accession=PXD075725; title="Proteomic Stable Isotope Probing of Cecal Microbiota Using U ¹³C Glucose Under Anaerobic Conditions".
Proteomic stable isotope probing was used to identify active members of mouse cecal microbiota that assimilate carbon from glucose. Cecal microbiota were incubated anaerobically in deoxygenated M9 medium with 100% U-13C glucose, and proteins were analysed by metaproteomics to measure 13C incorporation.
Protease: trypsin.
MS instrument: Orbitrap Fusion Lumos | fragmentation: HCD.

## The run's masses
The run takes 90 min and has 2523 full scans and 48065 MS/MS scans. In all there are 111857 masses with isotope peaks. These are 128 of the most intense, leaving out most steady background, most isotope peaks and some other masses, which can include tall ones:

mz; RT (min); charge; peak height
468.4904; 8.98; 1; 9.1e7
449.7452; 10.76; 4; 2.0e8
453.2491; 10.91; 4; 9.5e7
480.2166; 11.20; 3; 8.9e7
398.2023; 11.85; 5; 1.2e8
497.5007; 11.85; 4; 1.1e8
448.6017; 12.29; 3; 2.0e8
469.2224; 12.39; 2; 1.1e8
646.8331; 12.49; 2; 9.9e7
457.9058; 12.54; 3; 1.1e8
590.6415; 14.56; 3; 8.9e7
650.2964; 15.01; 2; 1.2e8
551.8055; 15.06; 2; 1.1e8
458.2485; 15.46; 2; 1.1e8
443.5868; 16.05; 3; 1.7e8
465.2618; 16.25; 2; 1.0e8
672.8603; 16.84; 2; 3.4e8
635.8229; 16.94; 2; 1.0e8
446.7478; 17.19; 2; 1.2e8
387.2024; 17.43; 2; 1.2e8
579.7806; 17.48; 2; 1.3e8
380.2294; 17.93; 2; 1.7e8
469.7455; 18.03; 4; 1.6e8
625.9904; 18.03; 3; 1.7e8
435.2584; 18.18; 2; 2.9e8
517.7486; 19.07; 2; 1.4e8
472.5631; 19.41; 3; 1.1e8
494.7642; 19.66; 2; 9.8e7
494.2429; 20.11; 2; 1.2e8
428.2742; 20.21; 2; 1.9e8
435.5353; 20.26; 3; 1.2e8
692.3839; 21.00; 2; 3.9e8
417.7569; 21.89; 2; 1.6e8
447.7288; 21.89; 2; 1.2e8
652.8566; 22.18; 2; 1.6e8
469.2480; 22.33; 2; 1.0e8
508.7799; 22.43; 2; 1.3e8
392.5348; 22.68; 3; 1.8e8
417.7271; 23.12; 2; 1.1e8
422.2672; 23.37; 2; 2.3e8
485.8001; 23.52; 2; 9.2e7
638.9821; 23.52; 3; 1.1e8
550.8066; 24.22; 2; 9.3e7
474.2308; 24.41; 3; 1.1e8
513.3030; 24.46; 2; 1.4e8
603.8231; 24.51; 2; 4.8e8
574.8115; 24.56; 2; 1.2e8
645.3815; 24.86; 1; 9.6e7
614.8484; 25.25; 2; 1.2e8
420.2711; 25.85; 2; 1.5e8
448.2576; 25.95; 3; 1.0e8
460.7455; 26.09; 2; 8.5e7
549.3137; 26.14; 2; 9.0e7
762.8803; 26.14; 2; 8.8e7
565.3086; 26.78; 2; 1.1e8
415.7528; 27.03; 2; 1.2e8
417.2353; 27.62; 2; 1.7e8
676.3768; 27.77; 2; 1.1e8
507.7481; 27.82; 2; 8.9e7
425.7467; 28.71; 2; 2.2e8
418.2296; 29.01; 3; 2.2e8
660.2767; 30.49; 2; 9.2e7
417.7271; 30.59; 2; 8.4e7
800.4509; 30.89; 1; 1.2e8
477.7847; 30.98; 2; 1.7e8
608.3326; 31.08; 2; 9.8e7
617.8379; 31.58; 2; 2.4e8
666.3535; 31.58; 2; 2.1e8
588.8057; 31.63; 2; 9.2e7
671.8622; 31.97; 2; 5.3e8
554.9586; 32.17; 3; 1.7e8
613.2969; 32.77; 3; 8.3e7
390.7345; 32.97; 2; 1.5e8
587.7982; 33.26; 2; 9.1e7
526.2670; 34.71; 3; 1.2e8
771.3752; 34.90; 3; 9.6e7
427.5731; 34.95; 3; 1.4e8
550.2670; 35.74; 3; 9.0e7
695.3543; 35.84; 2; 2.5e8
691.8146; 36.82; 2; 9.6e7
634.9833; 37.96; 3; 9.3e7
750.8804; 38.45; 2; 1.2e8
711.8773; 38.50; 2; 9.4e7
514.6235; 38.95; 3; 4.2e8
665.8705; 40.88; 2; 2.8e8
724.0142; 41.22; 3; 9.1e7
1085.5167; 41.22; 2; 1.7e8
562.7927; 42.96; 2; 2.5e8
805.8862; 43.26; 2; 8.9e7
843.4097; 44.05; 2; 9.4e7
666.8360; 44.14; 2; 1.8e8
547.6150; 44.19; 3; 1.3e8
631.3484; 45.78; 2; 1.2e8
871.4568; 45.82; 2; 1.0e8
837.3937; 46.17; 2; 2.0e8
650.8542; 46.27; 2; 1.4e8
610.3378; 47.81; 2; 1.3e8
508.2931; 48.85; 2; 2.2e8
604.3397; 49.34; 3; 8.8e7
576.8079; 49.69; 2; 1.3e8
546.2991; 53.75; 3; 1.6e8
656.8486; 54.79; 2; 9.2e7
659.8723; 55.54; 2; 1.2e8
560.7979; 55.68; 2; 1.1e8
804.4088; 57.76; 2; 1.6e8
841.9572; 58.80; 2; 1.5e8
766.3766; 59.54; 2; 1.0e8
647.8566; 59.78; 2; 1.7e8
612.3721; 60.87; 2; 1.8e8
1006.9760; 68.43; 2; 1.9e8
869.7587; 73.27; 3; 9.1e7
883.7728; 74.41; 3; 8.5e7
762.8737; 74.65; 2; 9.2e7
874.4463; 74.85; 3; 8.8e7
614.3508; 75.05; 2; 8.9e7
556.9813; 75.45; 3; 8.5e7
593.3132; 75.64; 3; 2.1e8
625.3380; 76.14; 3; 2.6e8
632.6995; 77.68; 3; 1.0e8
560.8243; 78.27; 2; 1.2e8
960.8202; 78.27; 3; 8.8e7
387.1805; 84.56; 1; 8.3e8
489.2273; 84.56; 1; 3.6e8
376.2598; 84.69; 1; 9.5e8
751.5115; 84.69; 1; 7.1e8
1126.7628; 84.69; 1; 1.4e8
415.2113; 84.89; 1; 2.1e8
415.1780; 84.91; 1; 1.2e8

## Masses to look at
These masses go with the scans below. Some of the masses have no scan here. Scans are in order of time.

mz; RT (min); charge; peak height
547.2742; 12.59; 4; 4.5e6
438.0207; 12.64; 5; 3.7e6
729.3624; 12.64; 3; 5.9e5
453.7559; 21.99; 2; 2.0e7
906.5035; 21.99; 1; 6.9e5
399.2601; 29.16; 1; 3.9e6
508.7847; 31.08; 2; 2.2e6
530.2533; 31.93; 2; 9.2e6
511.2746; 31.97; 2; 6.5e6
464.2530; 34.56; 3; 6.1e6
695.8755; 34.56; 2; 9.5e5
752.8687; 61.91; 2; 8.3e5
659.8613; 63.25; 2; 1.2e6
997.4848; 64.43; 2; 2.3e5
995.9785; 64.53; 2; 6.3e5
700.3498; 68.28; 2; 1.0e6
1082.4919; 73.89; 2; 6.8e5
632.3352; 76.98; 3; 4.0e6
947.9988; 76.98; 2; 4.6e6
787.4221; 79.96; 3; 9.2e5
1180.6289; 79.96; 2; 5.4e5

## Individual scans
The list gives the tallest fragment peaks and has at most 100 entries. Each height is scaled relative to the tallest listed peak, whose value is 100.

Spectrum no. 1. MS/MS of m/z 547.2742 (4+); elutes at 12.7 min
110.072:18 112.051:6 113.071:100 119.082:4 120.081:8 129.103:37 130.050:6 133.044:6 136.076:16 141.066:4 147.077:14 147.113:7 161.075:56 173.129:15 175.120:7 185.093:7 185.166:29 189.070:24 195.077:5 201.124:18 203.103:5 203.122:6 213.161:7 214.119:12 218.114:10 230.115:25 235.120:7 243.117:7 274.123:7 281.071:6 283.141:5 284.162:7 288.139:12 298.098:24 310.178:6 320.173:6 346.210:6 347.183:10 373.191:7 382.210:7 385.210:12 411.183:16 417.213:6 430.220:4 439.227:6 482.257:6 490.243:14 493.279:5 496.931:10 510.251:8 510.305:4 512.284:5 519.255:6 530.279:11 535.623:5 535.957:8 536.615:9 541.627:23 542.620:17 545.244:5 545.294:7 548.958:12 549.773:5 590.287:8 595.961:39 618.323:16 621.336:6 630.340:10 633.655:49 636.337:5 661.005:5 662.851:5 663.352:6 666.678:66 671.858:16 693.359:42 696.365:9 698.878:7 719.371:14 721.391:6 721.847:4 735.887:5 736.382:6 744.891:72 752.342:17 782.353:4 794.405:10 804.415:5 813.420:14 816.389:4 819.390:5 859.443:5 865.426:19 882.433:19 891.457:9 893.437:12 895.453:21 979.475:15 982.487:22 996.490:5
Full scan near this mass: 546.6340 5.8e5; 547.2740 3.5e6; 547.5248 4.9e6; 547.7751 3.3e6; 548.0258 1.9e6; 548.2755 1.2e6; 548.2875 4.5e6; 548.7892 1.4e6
Putative peptide: GMVIC[Carbamidomethyl]HPGQVKPHDHFKAQ
Estimated confidence: very strong
Matched peaks: 110.072 is Imm-H, 120.081 is Imm-F, 130.050 is y1-NH3, 133.044 is Imm-C(cam), 147.077 is y1, 161.075 is a2, 189.070 is b2, 218.114 is y2, 283.141 is PGQ internal, 288.139 is b3, 346.210 is y3, 373.191 is VIC[Carbamidomethyl] internal, 382.210 is PGQV internal, 411.183 is IC[Carbamidomethyl]H internal, 490.243 is y8²⁺, 493.279 is y4, 496.931 is y13³⁺, 510.251 is VIC[Carbamidomethyl]H internal, 510.305 is PGQVK internal, 542.620 is y14³⁺, 595.961 is y15³⁺, 630.340 is y5, 633.655 is y16³⁺, 666.678 is y17³⁺, 696.365 is y12²⁺, 735.887 is y13-H2O²⁺, 736.382 is y13-NH3²⁺, 744.891 is y13²⁺, 804.415 is y14-H2O²⁺, 813.420 is y14²⁺, 882.433 is y7, 893.437 is y15²⁺, 979.475 is y8

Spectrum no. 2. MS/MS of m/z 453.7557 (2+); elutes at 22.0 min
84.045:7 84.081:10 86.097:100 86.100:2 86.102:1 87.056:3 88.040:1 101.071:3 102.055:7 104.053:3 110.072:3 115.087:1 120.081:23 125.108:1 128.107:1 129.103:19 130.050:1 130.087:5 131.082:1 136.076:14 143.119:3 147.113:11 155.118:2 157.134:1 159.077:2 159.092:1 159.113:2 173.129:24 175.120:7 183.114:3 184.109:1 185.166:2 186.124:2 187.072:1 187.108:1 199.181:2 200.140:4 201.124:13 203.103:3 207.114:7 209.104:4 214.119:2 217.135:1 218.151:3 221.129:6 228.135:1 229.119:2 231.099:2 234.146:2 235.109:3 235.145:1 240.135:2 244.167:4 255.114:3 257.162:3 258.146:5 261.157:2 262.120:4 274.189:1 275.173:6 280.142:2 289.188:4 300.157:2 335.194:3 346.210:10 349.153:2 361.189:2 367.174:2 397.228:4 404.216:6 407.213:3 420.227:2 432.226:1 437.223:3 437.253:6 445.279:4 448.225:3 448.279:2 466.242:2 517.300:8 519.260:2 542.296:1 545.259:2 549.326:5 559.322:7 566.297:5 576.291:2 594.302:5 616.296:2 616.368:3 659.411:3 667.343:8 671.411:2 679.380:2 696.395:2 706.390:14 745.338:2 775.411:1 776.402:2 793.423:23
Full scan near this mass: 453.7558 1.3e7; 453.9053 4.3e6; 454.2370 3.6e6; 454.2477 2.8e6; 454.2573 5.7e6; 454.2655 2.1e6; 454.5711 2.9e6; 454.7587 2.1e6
Putative peptide: ISFNVAQK
Estimated confidence: very strong
Matched peaks: 84.045 is Imm-Q-NH3, 84.081 is Imm-K-NH3, 86.097 is Imm-L/I, 87.056 is Imm-N, 101.071 is Imm-Q, 120.081 is Imm-F, 129.103 is y1-H2O, 130.087 is y1-NH3, 147.113 is y1, 173.129 is a2, 183.114 is b2-H2O, 186.124 is NV-CO internal, 201.124 is b2, 207.114 is SF-CO internal, 214.119 is NV internal, 235.109 is SF internal, 257.162 is y2-H2O, 258.146 is y2-NH3, 262.120 is FN internal, 275.173 is y2, 346.210 is y3, 349.153 is SFN internal, 361.189 is FNV internal, 432.226 is FNVA internal, 445.279 is y4, 448.225 is SFNV internal, 542.296 is y5-NH3, 559.322 is y5, 706.390 is y6, 775.411 is y7-H2O, 776.402 is y7-NH3, 793.423 is y7

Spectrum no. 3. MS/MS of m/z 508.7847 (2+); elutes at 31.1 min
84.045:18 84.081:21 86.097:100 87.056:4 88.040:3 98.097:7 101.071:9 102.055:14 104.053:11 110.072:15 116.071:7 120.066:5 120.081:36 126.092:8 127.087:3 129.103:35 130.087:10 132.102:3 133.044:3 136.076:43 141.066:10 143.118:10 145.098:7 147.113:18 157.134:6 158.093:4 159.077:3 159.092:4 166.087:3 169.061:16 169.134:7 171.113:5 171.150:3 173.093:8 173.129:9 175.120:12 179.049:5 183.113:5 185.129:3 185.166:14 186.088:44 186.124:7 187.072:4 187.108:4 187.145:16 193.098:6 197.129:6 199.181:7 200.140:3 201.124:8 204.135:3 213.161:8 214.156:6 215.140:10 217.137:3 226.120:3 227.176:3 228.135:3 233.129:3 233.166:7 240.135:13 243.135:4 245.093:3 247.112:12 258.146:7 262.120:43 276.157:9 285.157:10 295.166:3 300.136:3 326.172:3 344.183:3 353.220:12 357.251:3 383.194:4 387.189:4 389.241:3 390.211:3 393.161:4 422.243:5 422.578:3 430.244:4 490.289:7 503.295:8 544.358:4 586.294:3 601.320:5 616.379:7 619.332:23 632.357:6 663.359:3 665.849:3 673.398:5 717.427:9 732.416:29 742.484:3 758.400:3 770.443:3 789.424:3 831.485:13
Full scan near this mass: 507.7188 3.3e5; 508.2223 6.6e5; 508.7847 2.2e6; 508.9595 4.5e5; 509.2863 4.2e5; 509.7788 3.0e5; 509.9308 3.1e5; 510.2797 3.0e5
Putative peptide: ANVLETIEK
Estimated confidence: very strong
Matched peaks: 84.045 is Imm-E-H2O, 84.081 is Imm-K-NH3, 86.097 is Imm-L/I, 87.056 is Imm-N, 102.055 is Imm-E, 129.103 is y1-H2O, 130.087 is y1-NH3, 147.113 is y1, 158.093 is a2, 169.061 is b2-NH3, 186.088 is b2, 258.146 is y2-H2O, 276.157 is y2, 285.157 is b3, 326.172 is LET-H2O internal, 344.183 is LET internal, 389.241 is y3, 490.289 is y4, 601.320 is y5-H2O, 619.332 is y5, 732.416 is y6, 831.485 is y7

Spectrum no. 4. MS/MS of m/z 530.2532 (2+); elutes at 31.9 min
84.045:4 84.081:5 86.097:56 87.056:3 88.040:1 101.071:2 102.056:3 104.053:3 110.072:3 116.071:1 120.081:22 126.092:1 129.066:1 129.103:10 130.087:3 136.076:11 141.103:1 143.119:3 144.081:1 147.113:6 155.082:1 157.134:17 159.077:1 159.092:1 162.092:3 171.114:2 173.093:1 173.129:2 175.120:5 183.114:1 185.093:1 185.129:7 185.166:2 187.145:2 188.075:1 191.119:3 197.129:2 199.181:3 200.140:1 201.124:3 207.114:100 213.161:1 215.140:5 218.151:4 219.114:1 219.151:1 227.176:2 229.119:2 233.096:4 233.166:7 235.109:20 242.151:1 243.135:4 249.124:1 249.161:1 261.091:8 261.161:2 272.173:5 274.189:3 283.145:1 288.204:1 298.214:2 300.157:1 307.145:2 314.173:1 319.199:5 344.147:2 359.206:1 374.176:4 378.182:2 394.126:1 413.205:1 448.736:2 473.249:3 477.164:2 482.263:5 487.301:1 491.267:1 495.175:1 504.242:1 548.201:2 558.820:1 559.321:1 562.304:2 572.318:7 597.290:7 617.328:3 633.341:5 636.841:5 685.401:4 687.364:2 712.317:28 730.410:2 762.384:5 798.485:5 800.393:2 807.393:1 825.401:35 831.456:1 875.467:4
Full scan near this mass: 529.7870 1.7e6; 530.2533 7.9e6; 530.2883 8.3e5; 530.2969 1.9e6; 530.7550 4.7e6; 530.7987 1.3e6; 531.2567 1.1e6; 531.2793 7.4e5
Putative peptide: SFIDDYTAK
Estimated confidence: very strong
Matched peaks: 84.081 is Imm-K-NH3, 86.097 is Imm-L/I, 88.040 is Imm-D, 120.081 is Imm-F, 129.103 is y1-H2O, 130.087 is y1-NH3, 136.076 is Imm-Y, 147.113 is y1, 155.082 is TA-H2O internal, 173.093 is TA internal, 200.140 is y2-H2O, 201.124 is y2-NH3, 207.114 is a2, 218.151 is y2, 229.119 is ID internal, 233.166 is FI-CO internal, 235.109 is b2, 261.161 is FI internal, 319.199 is y3, 344.147 is IDD internal, 394.126 is DDY internal, 413.205 is y7²⁺, 482.263 is y4, 495.175 is DDYT internal, 597.290 is y5, 712.317 is y6, 807.393 is y7-H2O, 825.401 is y7
Probable co-eluting peptide: MELIVNPSR (2+, m/z 529.79): 175.120 is y1, 261.091 is b2, 359.206 is y3, 374.176 is b3, 473.249 is y4, 572.318 is y5, 685.401 is y6, 798.485 is y7

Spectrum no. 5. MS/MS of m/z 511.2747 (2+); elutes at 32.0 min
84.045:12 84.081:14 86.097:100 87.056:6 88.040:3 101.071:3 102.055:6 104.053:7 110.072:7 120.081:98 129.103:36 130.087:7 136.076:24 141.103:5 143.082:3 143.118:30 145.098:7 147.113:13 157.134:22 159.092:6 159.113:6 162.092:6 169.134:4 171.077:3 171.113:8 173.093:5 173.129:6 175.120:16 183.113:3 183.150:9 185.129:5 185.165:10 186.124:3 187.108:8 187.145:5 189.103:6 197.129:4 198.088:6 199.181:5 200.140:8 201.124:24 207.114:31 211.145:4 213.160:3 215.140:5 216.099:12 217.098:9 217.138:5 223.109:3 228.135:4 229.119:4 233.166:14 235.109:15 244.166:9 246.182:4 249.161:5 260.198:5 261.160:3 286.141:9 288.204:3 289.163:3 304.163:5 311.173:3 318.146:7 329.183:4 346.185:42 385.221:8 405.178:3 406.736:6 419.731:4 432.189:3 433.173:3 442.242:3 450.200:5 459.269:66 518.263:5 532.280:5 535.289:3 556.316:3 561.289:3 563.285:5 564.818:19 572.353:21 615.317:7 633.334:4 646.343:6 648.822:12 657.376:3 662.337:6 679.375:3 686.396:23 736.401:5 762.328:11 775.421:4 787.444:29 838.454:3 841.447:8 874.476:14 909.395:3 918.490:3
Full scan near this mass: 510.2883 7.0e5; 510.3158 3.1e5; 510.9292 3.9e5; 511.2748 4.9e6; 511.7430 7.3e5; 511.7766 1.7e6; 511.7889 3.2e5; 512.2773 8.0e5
Putative peptide: FSTNILGNR
Estimated confidence: very strong
Matched peaks: 86.097 is Imm-L/I, 87.056 is Imm-N, 120.081 is Imm-F, 143.118 is LG-CO internal, 171.113 is LG internal, 175.120 is y1, 198.088 is TN-H2O internal, 200.140 is NI-CO internal, 207.114 is a2, 216.099 is TN internal, 217.098 is b2-H2O, 228.135 is NI internal, 235.109 is b2, 289.163 is y2, 311.173 is TNI-H2O internal, 318.146 is b3-H2O, 329.183 is TNI internal, 346.185 is y3, 385.221 is y7-H2O²⁺, 432.189 is b4-H2O, 433.173 is b4-NH3, 442.242 is y4-NH3, 450.200 is b4, 459.269 is y4, 535.289 is a5, 563.285 is b5, 572.353 is y5, 686.396 is y6, 787.444 is y7, 874.476 is y8

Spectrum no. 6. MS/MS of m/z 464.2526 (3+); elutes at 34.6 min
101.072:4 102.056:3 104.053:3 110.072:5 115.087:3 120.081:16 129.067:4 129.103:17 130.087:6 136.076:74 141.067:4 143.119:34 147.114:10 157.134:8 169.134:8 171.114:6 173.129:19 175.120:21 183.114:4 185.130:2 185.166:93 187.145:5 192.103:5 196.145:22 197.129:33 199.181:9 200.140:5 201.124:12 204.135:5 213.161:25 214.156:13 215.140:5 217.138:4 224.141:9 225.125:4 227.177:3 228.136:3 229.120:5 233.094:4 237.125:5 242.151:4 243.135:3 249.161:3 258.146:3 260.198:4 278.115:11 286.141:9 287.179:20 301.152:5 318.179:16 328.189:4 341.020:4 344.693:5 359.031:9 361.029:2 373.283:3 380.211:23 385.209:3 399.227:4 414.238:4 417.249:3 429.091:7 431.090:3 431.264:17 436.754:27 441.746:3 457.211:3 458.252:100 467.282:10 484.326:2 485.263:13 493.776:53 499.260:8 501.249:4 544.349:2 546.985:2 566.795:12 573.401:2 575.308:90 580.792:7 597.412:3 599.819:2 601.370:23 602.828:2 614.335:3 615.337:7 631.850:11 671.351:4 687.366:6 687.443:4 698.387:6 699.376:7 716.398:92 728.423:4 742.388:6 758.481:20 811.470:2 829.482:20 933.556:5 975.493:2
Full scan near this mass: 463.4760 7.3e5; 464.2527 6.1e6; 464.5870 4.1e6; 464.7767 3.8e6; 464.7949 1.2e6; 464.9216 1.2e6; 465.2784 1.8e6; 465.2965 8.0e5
Putative peptide: QLYNLADRLER
Estimated confidence: very strong
Matched peaks: 101.072 is a1, 102.056 is Imm-E, 136.076 is Imm-Y, 157.134 is LA-CO internal, 175.120 is y1, 185.130 is LA internal, 200.140 is NL-CO internal, 214.156 is a2, 215.140 is LE-CO internal, 224.141 is b2-H2O, 225.125 is b2-NH3, 228.136 is NL internal, 242.151 is b2, 243.135 is LE internal, 278.115 is YN internal, 287.179 is y4²⁺, 344.693 is y5²⁺, 380.211 is y6²⁺, 417.249 is y3, 436.754 is y7²⁺, 458.252 is precursor-H2O³⁺, 485.263 is y8-NH3²⁺, 493.776 is y8²⁺, 501.249 is b4-H2O, 566.795 is y9-NH3²⁺, 575.308 is y9²⁺, 599.819 is b10-H2O²⁺, 614.335 is b5-H2O, 631.850 is y10²⁺, 671.351 is y5-NH3, 742.388 is y6-NH3

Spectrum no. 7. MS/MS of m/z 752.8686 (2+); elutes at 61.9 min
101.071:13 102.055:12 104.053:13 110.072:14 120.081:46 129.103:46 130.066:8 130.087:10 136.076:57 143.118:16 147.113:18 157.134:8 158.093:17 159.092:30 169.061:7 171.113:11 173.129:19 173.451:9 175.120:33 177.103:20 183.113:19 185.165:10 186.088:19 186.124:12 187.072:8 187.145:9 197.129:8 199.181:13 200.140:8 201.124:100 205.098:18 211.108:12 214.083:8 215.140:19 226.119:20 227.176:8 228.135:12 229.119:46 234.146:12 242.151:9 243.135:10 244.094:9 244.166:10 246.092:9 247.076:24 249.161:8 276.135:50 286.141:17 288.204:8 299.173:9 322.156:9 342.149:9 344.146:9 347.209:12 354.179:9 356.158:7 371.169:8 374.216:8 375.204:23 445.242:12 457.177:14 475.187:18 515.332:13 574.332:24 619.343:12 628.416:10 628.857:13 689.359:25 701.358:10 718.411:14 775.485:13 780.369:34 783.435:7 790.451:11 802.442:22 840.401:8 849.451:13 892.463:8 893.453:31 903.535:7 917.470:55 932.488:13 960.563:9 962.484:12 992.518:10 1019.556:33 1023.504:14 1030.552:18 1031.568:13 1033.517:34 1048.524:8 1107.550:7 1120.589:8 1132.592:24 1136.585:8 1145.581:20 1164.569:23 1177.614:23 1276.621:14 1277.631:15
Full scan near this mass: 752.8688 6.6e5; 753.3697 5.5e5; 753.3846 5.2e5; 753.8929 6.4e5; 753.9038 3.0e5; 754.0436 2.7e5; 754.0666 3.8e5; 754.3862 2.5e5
Putative peptide: unknown

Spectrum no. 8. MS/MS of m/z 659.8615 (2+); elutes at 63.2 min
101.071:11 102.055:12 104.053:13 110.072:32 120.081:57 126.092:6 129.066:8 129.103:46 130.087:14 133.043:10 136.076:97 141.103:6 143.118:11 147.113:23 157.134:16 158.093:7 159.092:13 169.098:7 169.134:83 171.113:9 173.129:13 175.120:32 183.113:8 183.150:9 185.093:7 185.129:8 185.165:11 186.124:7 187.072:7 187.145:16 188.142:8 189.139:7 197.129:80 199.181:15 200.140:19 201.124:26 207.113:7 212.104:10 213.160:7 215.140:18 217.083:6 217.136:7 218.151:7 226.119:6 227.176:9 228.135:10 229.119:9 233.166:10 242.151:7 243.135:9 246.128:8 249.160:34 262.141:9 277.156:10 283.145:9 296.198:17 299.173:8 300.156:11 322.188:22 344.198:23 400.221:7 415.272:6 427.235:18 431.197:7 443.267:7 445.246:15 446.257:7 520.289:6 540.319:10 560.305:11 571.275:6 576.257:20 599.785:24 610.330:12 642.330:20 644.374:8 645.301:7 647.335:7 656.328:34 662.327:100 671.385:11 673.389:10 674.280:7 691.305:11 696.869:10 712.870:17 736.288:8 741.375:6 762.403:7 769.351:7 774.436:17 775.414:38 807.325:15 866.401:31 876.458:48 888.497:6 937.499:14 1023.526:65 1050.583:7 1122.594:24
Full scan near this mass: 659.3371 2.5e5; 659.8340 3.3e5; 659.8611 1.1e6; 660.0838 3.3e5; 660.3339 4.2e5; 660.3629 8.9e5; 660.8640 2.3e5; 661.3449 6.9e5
Putative peptide: VPVFTIPENFR
Estimated confidence: very strong
Matched peaks: 102.055 is Imm-E, 120.081 is Imm-F, 158.093 is y1-NH3, 169.134 is a2, 175.120 is y1, 197.129 is b2, 296.198 is b3, 322.188 is y2, 344.198 is PVF internal, 415.272 is a4, 443.267 is b4, 445.246 is PVFT internal, 610.330 is y10²⁺, 645.301 is y5-NH3, 662.327 is y5, 775.414 is y6, 876.458 is y7, 1023.526 is y8, 1122.594 is y9

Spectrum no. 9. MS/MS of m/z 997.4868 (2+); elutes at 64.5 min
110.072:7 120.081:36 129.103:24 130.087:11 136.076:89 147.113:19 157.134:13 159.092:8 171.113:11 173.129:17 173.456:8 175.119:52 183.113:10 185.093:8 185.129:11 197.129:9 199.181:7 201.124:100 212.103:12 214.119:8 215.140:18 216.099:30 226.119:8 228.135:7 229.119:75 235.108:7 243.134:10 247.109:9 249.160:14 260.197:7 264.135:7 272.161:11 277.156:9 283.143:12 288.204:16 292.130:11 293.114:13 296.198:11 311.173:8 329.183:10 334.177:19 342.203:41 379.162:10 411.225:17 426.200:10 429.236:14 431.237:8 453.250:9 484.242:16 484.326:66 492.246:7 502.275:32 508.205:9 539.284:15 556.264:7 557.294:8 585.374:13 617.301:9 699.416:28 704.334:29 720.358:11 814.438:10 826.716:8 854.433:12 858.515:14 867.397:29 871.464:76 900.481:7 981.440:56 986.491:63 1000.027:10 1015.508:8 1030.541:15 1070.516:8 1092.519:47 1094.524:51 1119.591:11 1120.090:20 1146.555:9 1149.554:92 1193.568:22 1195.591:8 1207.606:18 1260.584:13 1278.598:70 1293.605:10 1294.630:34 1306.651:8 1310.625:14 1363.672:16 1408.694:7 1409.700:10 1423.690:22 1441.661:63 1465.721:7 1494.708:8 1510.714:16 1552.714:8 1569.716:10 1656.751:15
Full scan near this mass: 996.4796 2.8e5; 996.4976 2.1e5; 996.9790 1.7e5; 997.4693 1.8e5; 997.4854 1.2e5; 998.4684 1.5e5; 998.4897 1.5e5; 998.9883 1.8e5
Putative peptide: IGYFSESLLNYSDAQQR picked at isotope +3
Estimated confidence: very strong
Matched peaks: 120.081 is Imm-F, 136.076 is Imm-Y, 171.113 is b2, 175.119 is y1, 334.177 is b3, 431.237 is y3, 502.275 is y4, 617.301 is y5, 704.334 is y6, 867.397 is y7, 981.440 is y8, 1094.524 is y9, 1207.606 is y10, 1294.630 is y11, 1423.690 is y12, 1510.714 is y13

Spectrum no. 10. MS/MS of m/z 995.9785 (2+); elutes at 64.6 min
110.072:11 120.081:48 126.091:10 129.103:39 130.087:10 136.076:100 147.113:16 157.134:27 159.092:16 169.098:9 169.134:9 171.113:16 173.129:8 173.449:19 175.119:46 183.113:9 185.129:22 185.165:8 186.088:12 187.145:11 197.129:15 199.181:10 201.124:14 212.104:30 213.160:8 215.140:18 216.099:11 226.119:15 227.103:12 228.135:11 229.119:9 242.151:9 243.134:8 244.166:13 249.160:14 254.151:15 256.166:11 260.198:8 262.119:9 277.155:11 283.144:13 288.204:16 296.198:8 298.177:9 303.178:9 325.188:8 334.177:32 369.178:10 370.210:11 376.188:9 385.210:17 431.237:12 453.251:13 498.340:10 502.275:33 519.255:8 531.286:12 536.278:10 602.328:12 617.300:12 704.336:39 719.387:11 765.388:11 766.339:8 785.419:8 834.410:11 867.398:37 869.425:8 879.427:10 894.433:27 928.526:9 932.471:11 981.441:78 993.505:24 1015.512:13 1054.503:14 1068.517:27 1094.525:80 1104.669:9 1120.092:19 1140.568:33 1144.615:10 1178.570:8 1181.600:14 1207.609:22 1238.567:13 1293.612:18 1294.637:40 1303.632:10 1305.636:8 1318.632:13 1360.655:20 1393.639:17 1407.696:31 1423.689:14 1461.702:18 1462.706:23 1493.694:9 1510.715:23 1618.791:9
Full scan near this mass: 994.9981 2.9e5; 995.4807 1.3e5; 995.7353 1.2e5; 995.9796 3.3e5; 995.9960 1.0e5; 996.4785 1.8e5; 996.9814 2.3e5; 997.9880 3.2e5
Putative peptide: IGYFSESLLNYSDAQQR
Estimated confidence: very strong
Matched peaks: 120.081 is Imm-F, 136.076 is Imm-Y, 171.113 is b2, 175.119 is y1, 303.178 is y2, 334.177 is b3, 431.237 is y3, 502.275 is y4, 617.300 is y5, 704.336 is y6, 766.339 is b7-H2O, 867.398 is y7, 879.427 is b8-H2O, 981.441 is y8, 1094.525 is y9, 1207.609 is y10, 1294.637 is y11, 1423.689 is y12, 1493.694 is y13-NH3, 1510.715 is y13
Probable co-eluting peptide: LTTSGATGYFVEYAGEAVR (2+, m/z 996.49): 215.140 is b2, 531.286 is y5, 602.328 is y6, 765.388 is y7, 894.433 is y8, 993.505 is y9, 1140.568 is y10, 1303.632 is y11, 1360.655 is y12, 1461.702 is b14

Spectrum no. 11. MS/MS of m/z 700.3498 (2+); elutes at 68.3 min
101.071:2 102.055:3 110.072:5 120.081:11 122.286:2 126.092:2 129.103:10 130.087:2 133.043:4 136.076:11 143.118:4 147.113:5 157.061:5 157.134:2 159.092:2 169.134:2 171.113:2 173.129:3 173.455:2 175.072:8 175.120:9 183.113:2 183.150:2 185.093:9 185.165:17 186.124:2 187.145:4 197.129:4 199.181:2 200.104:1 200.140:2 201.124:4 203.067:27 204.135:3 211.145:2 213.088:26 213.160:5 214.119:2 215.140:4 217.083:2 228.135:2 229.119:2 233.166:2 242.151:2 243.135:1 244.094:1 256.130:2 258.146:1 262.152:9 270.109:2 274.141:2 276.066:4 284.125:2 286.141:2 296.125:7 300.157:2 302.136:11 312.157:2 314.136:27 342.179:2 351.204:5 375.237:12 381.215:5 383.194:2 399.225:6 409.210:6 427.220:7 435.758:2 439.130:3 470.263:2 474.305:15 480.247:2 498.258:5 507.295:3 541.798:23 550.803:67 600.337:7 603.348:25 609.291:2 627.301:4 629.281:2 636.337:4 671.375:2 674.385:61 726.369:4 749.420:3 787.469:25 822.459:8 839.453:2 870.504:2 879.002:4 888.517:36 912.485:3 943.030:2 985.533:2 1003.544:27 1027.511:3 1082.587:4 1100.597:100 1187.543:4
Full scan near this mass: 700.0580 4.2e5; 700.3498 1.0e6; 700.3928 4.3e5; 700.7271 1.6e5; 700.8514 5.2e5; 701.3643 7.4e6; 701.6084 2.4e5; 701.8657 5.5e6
Putative peptide: LVC[Carbamidomethyl]DYIEGVFGK
Estimated confidence: strong
Matched peaks: 102.055 is Imm-E, 120.081 is Imm-F, 129.103 is y1-H2O, 130.087 is y1-NH3, 133.043 is Imm-C(cam), 136.076 is Imm-Y, 147.113 is y1, 185.165 is a2, 186.124 is y2-H2O, 204.135 is y2, 213.160 is b2, 351.204 is y3, 507.295 is y5, 636.337 is y6, 749.420 is y7, 912.485 is y8, 1027.511 is y9, 1187.543 is y10

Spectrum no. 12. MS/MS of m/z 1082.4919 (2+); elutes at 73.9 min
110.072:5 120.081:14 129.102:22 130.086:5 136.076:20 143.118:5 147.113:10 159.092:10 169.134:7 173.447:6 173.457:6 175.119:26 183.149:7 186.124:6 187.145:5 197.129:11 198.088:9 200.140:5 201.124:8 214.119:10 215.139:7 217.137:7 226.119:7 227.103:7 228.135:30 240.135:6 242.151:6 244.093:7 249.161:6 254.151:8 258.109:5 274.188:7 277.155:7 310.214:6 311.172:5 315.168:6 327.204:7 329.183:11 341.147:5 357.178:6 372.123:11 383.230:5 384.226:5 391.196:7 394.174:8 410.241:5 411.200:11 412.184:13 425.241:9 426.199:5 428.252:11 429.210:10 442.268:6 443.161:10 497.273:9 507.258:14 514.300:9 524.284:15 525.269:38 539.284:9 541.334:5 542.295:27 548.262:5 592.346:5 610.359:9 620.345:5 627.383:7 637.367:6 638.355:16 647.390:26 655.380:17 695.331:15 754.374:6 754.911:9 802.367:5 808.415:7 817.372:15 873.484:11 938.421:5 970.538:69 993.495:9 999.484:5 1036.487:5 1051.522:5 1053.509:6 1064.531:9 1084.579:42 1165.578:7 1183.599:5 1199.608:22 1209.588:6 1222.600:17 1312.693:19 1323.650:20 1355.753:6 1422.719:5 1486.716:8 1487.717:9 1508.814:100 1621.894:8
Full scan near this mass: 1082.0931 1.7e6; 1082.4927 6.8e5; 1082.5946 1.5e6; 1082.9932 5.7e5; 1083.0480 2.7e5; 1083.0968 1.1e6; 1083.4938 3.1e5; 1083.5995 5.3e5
Putative peptide: unassigned
Several fragments fit a peptide of similar m/z: INVGSALPVLDNPPEPYIVR (2+, m/z 1082.09): 175.119 is y1, 228.135 is b2, 274.188 is y2, 327.204 is b3, 384.226 is b4, 542.295 is b6, 647.390 is y5, 655.380 is b7, 873.484 is y7, 970.538 is y8, 1084.579 is y9, 1199.608 is y10, 1312.693 is y11, 1508.814 is y13, 1621.894 is y14

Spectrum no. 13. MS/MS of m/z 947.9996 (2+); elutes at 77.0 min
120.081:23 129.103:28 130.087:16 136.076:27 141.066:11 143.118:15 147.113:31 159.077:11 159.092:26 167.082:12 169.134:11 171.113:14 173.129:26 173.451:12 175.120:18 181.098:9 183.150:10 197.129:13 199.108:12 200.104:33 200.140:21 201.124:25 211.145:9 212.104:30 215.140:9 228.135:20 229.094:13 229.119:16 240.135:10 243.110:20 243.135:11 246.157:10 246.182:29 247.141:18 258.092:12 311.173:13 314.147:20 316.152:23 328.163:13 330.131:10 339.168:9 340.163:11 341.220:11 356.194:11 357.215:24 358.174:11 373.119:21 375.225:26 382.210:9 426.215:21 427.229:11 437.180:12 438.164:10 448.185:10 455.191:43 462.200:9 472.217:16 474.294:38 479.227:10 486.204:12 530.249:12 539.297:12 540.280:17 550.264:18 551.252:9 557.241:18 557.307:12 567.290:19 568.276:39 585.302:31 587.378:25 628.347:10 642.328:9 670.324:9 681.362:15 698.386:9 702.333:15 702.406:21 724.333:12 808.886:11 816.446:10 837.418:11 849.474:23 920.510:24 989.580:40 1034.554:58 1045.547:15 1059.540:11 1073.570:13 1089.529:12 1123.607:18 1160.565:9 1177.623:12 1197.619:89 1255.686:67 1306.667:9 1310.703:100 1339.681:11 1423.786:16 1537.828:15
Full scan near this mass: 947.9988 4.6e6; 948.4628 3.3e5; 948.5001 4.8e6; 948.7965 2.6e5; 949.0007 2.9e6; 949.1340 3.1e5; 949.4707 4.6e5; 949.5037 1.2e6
Putative peptide: GTAQNILYNAFDIVEVK
Estimated confidence: very strong
Matched peaks: 120.081 is Imm-F, 129.103 is y1-H2O, 130.087 is y1-NH3, 136.076 is Imm-Y, 141.066 is b2-H2O, 147.113 is y1, 159.077 is b2, 200.104 is AQ internal, 200.140 is NI-CO internal, 201.124 is DI-CO internal, 212.104 is b3-H2O, 228.135 is NI internal, 229.119 is DI internal, 243.110 is QN internal, 246.182 is y2, 314.147 is AQN internal, 340.163 is b4-H2O, 341.220 is NIL internal, 356.194 is QNI internal, 357.215 is y3-H2O, 358.174 is b4, 375.225 is y3, 427.229 is AQNI internal, 448.185 is NAFD internal, 455.191 is b5-NH3, 472.217 is b5, 474.294 is y4, 557.307 is a6, 567.290 is b6-H2O, 568.276 is b6-NH3, 585.302 is b6, 587.378 is y5, 681.362 is b7-NH3, 698.386 is b7, 702.406 is y6, 849.474 is y7, 920.510 is y8, 1034.554 is y9, 1197.619 is y10, 1310.703 is y11, 1423.786 is y12, 1537.828 is y13

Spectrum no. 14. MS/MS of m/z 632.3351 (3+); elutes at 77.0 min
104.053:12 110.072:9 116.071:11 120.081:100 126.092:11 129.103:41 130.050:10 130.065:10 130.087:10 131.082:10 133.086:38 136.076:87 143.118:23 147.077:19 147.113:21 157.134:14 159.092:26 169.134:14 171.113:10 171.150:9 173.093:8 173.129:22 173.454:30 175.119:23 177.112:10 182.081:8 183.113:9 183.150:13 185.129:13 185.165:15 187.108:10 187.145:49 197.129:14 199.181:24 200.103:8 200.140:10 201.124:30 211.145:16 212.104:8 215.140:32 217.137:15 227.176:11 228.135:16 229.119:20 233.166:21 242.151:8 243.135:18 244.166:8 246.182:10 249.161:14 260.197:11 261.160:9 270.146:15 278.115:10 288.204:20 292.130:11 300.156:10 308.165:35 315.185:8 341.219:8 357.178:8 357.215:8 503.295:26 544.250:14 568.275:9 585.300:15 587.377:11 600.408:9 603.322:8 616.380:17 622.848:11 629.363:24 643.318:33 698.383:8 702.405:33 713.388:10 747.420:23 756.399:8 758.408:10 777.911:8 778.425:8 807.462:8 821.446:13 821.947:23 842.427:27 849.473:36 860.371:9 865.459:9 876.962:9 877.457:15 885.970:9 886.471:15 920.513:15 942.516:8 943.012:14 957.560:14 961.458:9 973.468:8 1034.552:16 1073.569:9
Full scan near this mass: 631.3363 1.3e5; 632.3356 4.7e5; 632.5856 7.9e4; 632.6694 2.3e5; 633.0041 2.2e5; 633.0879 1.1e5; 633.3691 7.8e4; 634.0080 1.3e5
Same neutral mass as scan 13, in a different charge state and at about the same time. Shared peaks include that scan's b7, y1, y2, y5, y6, y7, y8 and y9.
Putative peptide: GTAQNILYNAFDIVEVK
Estimated confidence: very strong
Matched peaks: 120.081 is Imm-F, 129.103 is y1-H2O, 130.087 is y1-NH3, 131.082 is a2, 136.076 is Imm-Y, 147.113 is y1, 212.104 is b3-H2O, 246.182 is y2, 341.219 is NIL internal, 357.215 is y3-H2O, 568.275 is b6-NH3, 585.300 is b6, 587.377 is y5, 698.383 is b7, 702.405 is y6, 849.473 is y7, 920.513 is y8, 1034.552 is y9

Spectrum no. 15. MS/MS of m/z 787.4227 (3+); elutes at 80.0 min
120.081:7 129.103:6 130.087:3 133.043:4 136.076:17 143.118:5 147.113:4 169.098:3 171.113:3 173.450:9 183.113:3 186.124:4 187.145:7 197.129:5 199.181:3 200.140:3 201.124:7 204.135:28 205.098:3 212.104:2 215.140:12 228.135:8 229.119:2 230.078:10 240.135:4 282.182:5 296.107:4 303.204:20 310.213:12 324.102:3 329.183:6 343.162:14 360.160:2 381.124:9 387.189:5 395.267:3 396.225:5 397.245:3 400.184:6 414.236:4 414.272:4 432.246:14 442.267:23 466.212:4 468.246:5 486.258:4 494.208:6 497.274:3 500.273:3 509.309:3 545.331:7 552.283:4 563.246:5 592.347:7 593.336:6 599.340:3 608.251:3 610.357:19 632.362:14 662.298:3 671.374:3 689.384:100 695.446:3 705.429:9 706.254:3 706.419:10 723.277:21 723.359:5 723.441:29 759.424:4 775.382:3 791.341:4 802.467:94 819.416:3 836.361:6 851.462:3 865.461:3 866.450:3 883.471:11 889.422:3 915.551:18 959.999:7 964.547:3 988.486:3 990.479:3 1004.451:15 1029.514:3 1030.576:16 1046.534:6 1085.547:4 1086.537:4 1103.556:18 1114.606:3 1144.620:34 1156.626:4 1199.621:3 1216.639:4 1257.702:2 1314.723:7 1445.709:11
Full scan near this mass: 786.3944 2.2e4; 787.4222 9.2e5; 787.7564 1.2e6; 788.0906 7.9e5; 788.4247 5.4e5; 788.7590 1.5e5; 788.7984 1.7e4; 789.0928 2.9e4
Putative peptide: ITLNPAIC[Carbamidomethyl]YGINDILGSIEVGK
Estimated confidence: very strong
Matched peaks: 129.103 is y1-H2O, 130.087 is y1-NH3, 133.043 is Imm-C(cam), 136.076 is Imm-Y, 143.118 is GI-CO internal, 147.113 is y1, 169.098 is PA internal, 171.113 is GI internal, 183.113 is SI-H2O internal, 186.124 is y2-H2O, 187.145 is a2, 197.129 is b2-H2O, 200.140 is LN-CO internal, 201.124 is SI internal, 204.135 is y2, 212.104 is NP internal, 215.140 is b2, 228.135 is LN internal, 229.119 is DI internal, 230.078 is ND internal, 282.182 is PAI internal, 296.107 is C[Carbamidomethyl]Y-CO internal, 303.204 is y3, 310.213 is b3-H2O, 324.102 is C[Carbamidomethyl]Y internal, 329.183 is TLN internal, 343.162 is IND internal, 381.124 is C[Carbamidomethyl]YG internal, 387.189 is GSIE internal, 396.225 is LNPA internal, 400.184 is GIND internal, 414.236 is y4-H2O, 414.272 is a4, 432.246 is y4, 442.267 is b4, 494.208 is IC[Carbamidomethyl]YG internal, 545.331 is y5, 592.347 is b6-H2O, 593.336 is b6-NH3, 610.357 is b6, 632.362 is y6, 662.298 is PAIC[Carbamidomethyl]YG internal, 671.374 is y7-H2O, 689.384 is y7, 695.446 is a7, 705.429 is b7-H2O, 706.419 is b7-NH3, 723.441 is b7, 802.467 is y8, 819.416 is y15²⁺, 865.461 is b8-H2O, 866.450 is b8-NH3, 883.471 is b8, 915.551 is y9, 959.999 is y18²⁺, 1029.514 is b9-NH3, 1030.576 is y10, 1046.534 is b9, 1085.547 is b10-H2O, 1086.537 is b10-NH3, 1103.556 is b10, 1144.620 is y11, 1199.621 is b11-NH3, 1216.639 is b11, 1257.702 is y12, 1314.723 is y13, 1445.709 is b13

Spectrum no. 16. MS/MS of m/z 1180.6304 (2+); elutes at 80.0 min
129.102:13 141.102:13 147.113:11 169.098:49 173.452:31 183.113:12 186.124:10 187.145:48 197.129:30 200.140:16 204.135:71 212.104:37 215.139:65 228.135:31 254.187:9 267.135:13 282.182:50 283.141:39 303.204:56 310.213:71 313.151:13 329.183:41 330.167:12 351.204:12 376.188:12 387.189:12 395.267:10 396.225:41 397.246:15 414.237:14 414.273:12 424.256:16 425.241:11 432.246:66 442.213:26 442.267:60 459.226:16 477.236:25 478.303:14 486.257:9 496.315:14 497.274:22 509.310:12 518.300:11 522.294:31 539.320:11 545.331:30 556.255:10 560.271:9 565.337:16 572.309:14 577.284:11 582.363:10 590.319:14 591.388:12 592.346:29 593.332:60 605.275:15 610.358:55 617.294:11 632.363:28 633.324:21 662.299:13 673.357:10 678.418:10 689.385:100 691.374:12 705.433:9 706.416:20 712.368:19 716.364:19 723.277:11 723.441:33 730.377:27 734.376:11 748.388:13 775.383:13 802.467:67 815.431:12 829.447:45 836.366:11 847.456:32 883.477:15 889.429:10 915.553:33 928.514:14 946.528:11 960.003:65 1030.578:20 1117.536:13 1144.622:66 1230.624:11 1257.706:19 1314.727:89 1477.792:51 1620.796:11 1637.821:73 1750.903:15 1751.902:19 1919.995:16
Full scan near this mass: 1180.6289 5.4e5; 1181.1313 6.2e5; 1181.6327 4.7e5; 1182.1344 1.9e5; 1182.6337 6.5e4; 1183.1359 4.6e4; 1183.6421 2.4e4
The same neutral mass as scan 15, in a different charge state and at about the same time. Shared peaks include that scan's y7, y8, y9, y10, y11, y12, y13 and y18²⁺.
Putative peptide: ITLNPAIC[Carbamidomethyl]YGINDILGSIEVGK
Estimated confidence: very strong
Matched peaks: 129.102 is y1-H2O, 141.102 is PA-CO internal, 147.113 is y1, 169.098 is PA internal, 186.124 is y2-H2O, 187.145 is a2, 197.129 is b2-H2O, 200.140 is LN-CO internal, 204.135 is y2, 212.104 is NP internal, 215.139 is b2, 228.135 is LN internal, 282.182 is PAI internal, 283.141 is NPA internal, 303.204 is y3, 310.213 is b3-H2O, 329.183 is TLN internal, 330.167 is SIE internal, 387.189 is GSIE internal, 396.225 is LNPA internal, 414.237 is y4-H2O, 414.273 is a4, 424.256 is b4-H2O, 425.241 is b4-NH3, 432.246 is y4, 442.213 is PAIC[Carbamidomethyl] internal, 442.267 is b4, 522.294 is b5-NH3, 539.320 is b5, 545.331 is y5, 582.363 is a6, 592.346 is b6-H2O, 593.332 is b6-NH3, 605.275 is PAIC[Carbamidomethyl]Y internal, 610.358 is b6, 632.363 is y6, 662.299 is PAIC[Carbamidomethyl]YG internal, 689.385 is y7, 705.433 is b7-H2O, 706.416 is b7-NH3, 723.441 is b7, 802.467 is y8, 883.477 is b8, 915.553 is y9, 960.003 is y18²⁺, 1030.578 is y10, 1144.622 is y11, 1257.706 is y12, 1314.727 is y13, 1477.792 is y14, 1620.796 is y15-NH3, 1637.821 is y15, 1750.903 is y16, 1751.902 is y16 M+1

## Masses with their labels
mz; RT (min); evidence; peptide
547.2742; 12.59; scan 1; GMVIC[Carbamidomethyl]HPGQVKPHDHFKAQ
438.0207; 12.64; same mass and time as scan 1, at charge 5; GMVIC[Carbamidomethyl]HPGQVKPHDHFKAQ
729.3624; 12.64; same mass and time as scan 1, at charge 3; GMVIC[Carbamidomethyl]HPGQVKPHDHFKAQ
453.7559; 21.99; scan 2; ISFNVAQK
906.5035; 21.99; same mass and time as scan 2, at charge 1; ISFNVAQK
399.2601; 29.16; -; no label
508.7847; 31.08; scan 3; ANVLETIEK
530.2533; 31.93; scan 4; SFIDDYTAK
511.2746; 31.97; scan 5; FSTNILGNR
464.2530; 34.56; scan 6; QLYNLADRLER
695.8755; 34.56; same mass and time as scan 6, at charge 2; QLYNLADRLER
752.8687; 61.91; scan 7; no label
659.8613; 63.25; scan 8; VPVFTIPENFR
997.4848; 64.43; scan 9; IGYFSESLLNYSDAQQR picked at isotope +3
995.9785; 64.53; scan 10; IGYFSESLLNYSDAQQR
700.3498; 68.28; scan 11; LVC[Carbamidomethyl]DYIEGVFGK
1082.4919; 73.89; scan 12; no label
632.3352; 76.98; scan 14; GTAQNILYNAFDIVEVK
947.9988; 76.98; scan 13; GTAQNILYNAFDIVEVK
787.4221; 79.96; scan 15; ITLNPAIC[Carbamidomethyl]YGINDILGSIEVGK
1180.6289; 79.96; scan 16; ITLNPAIC[Carbamidomethyl]YGINDILGSIEVGK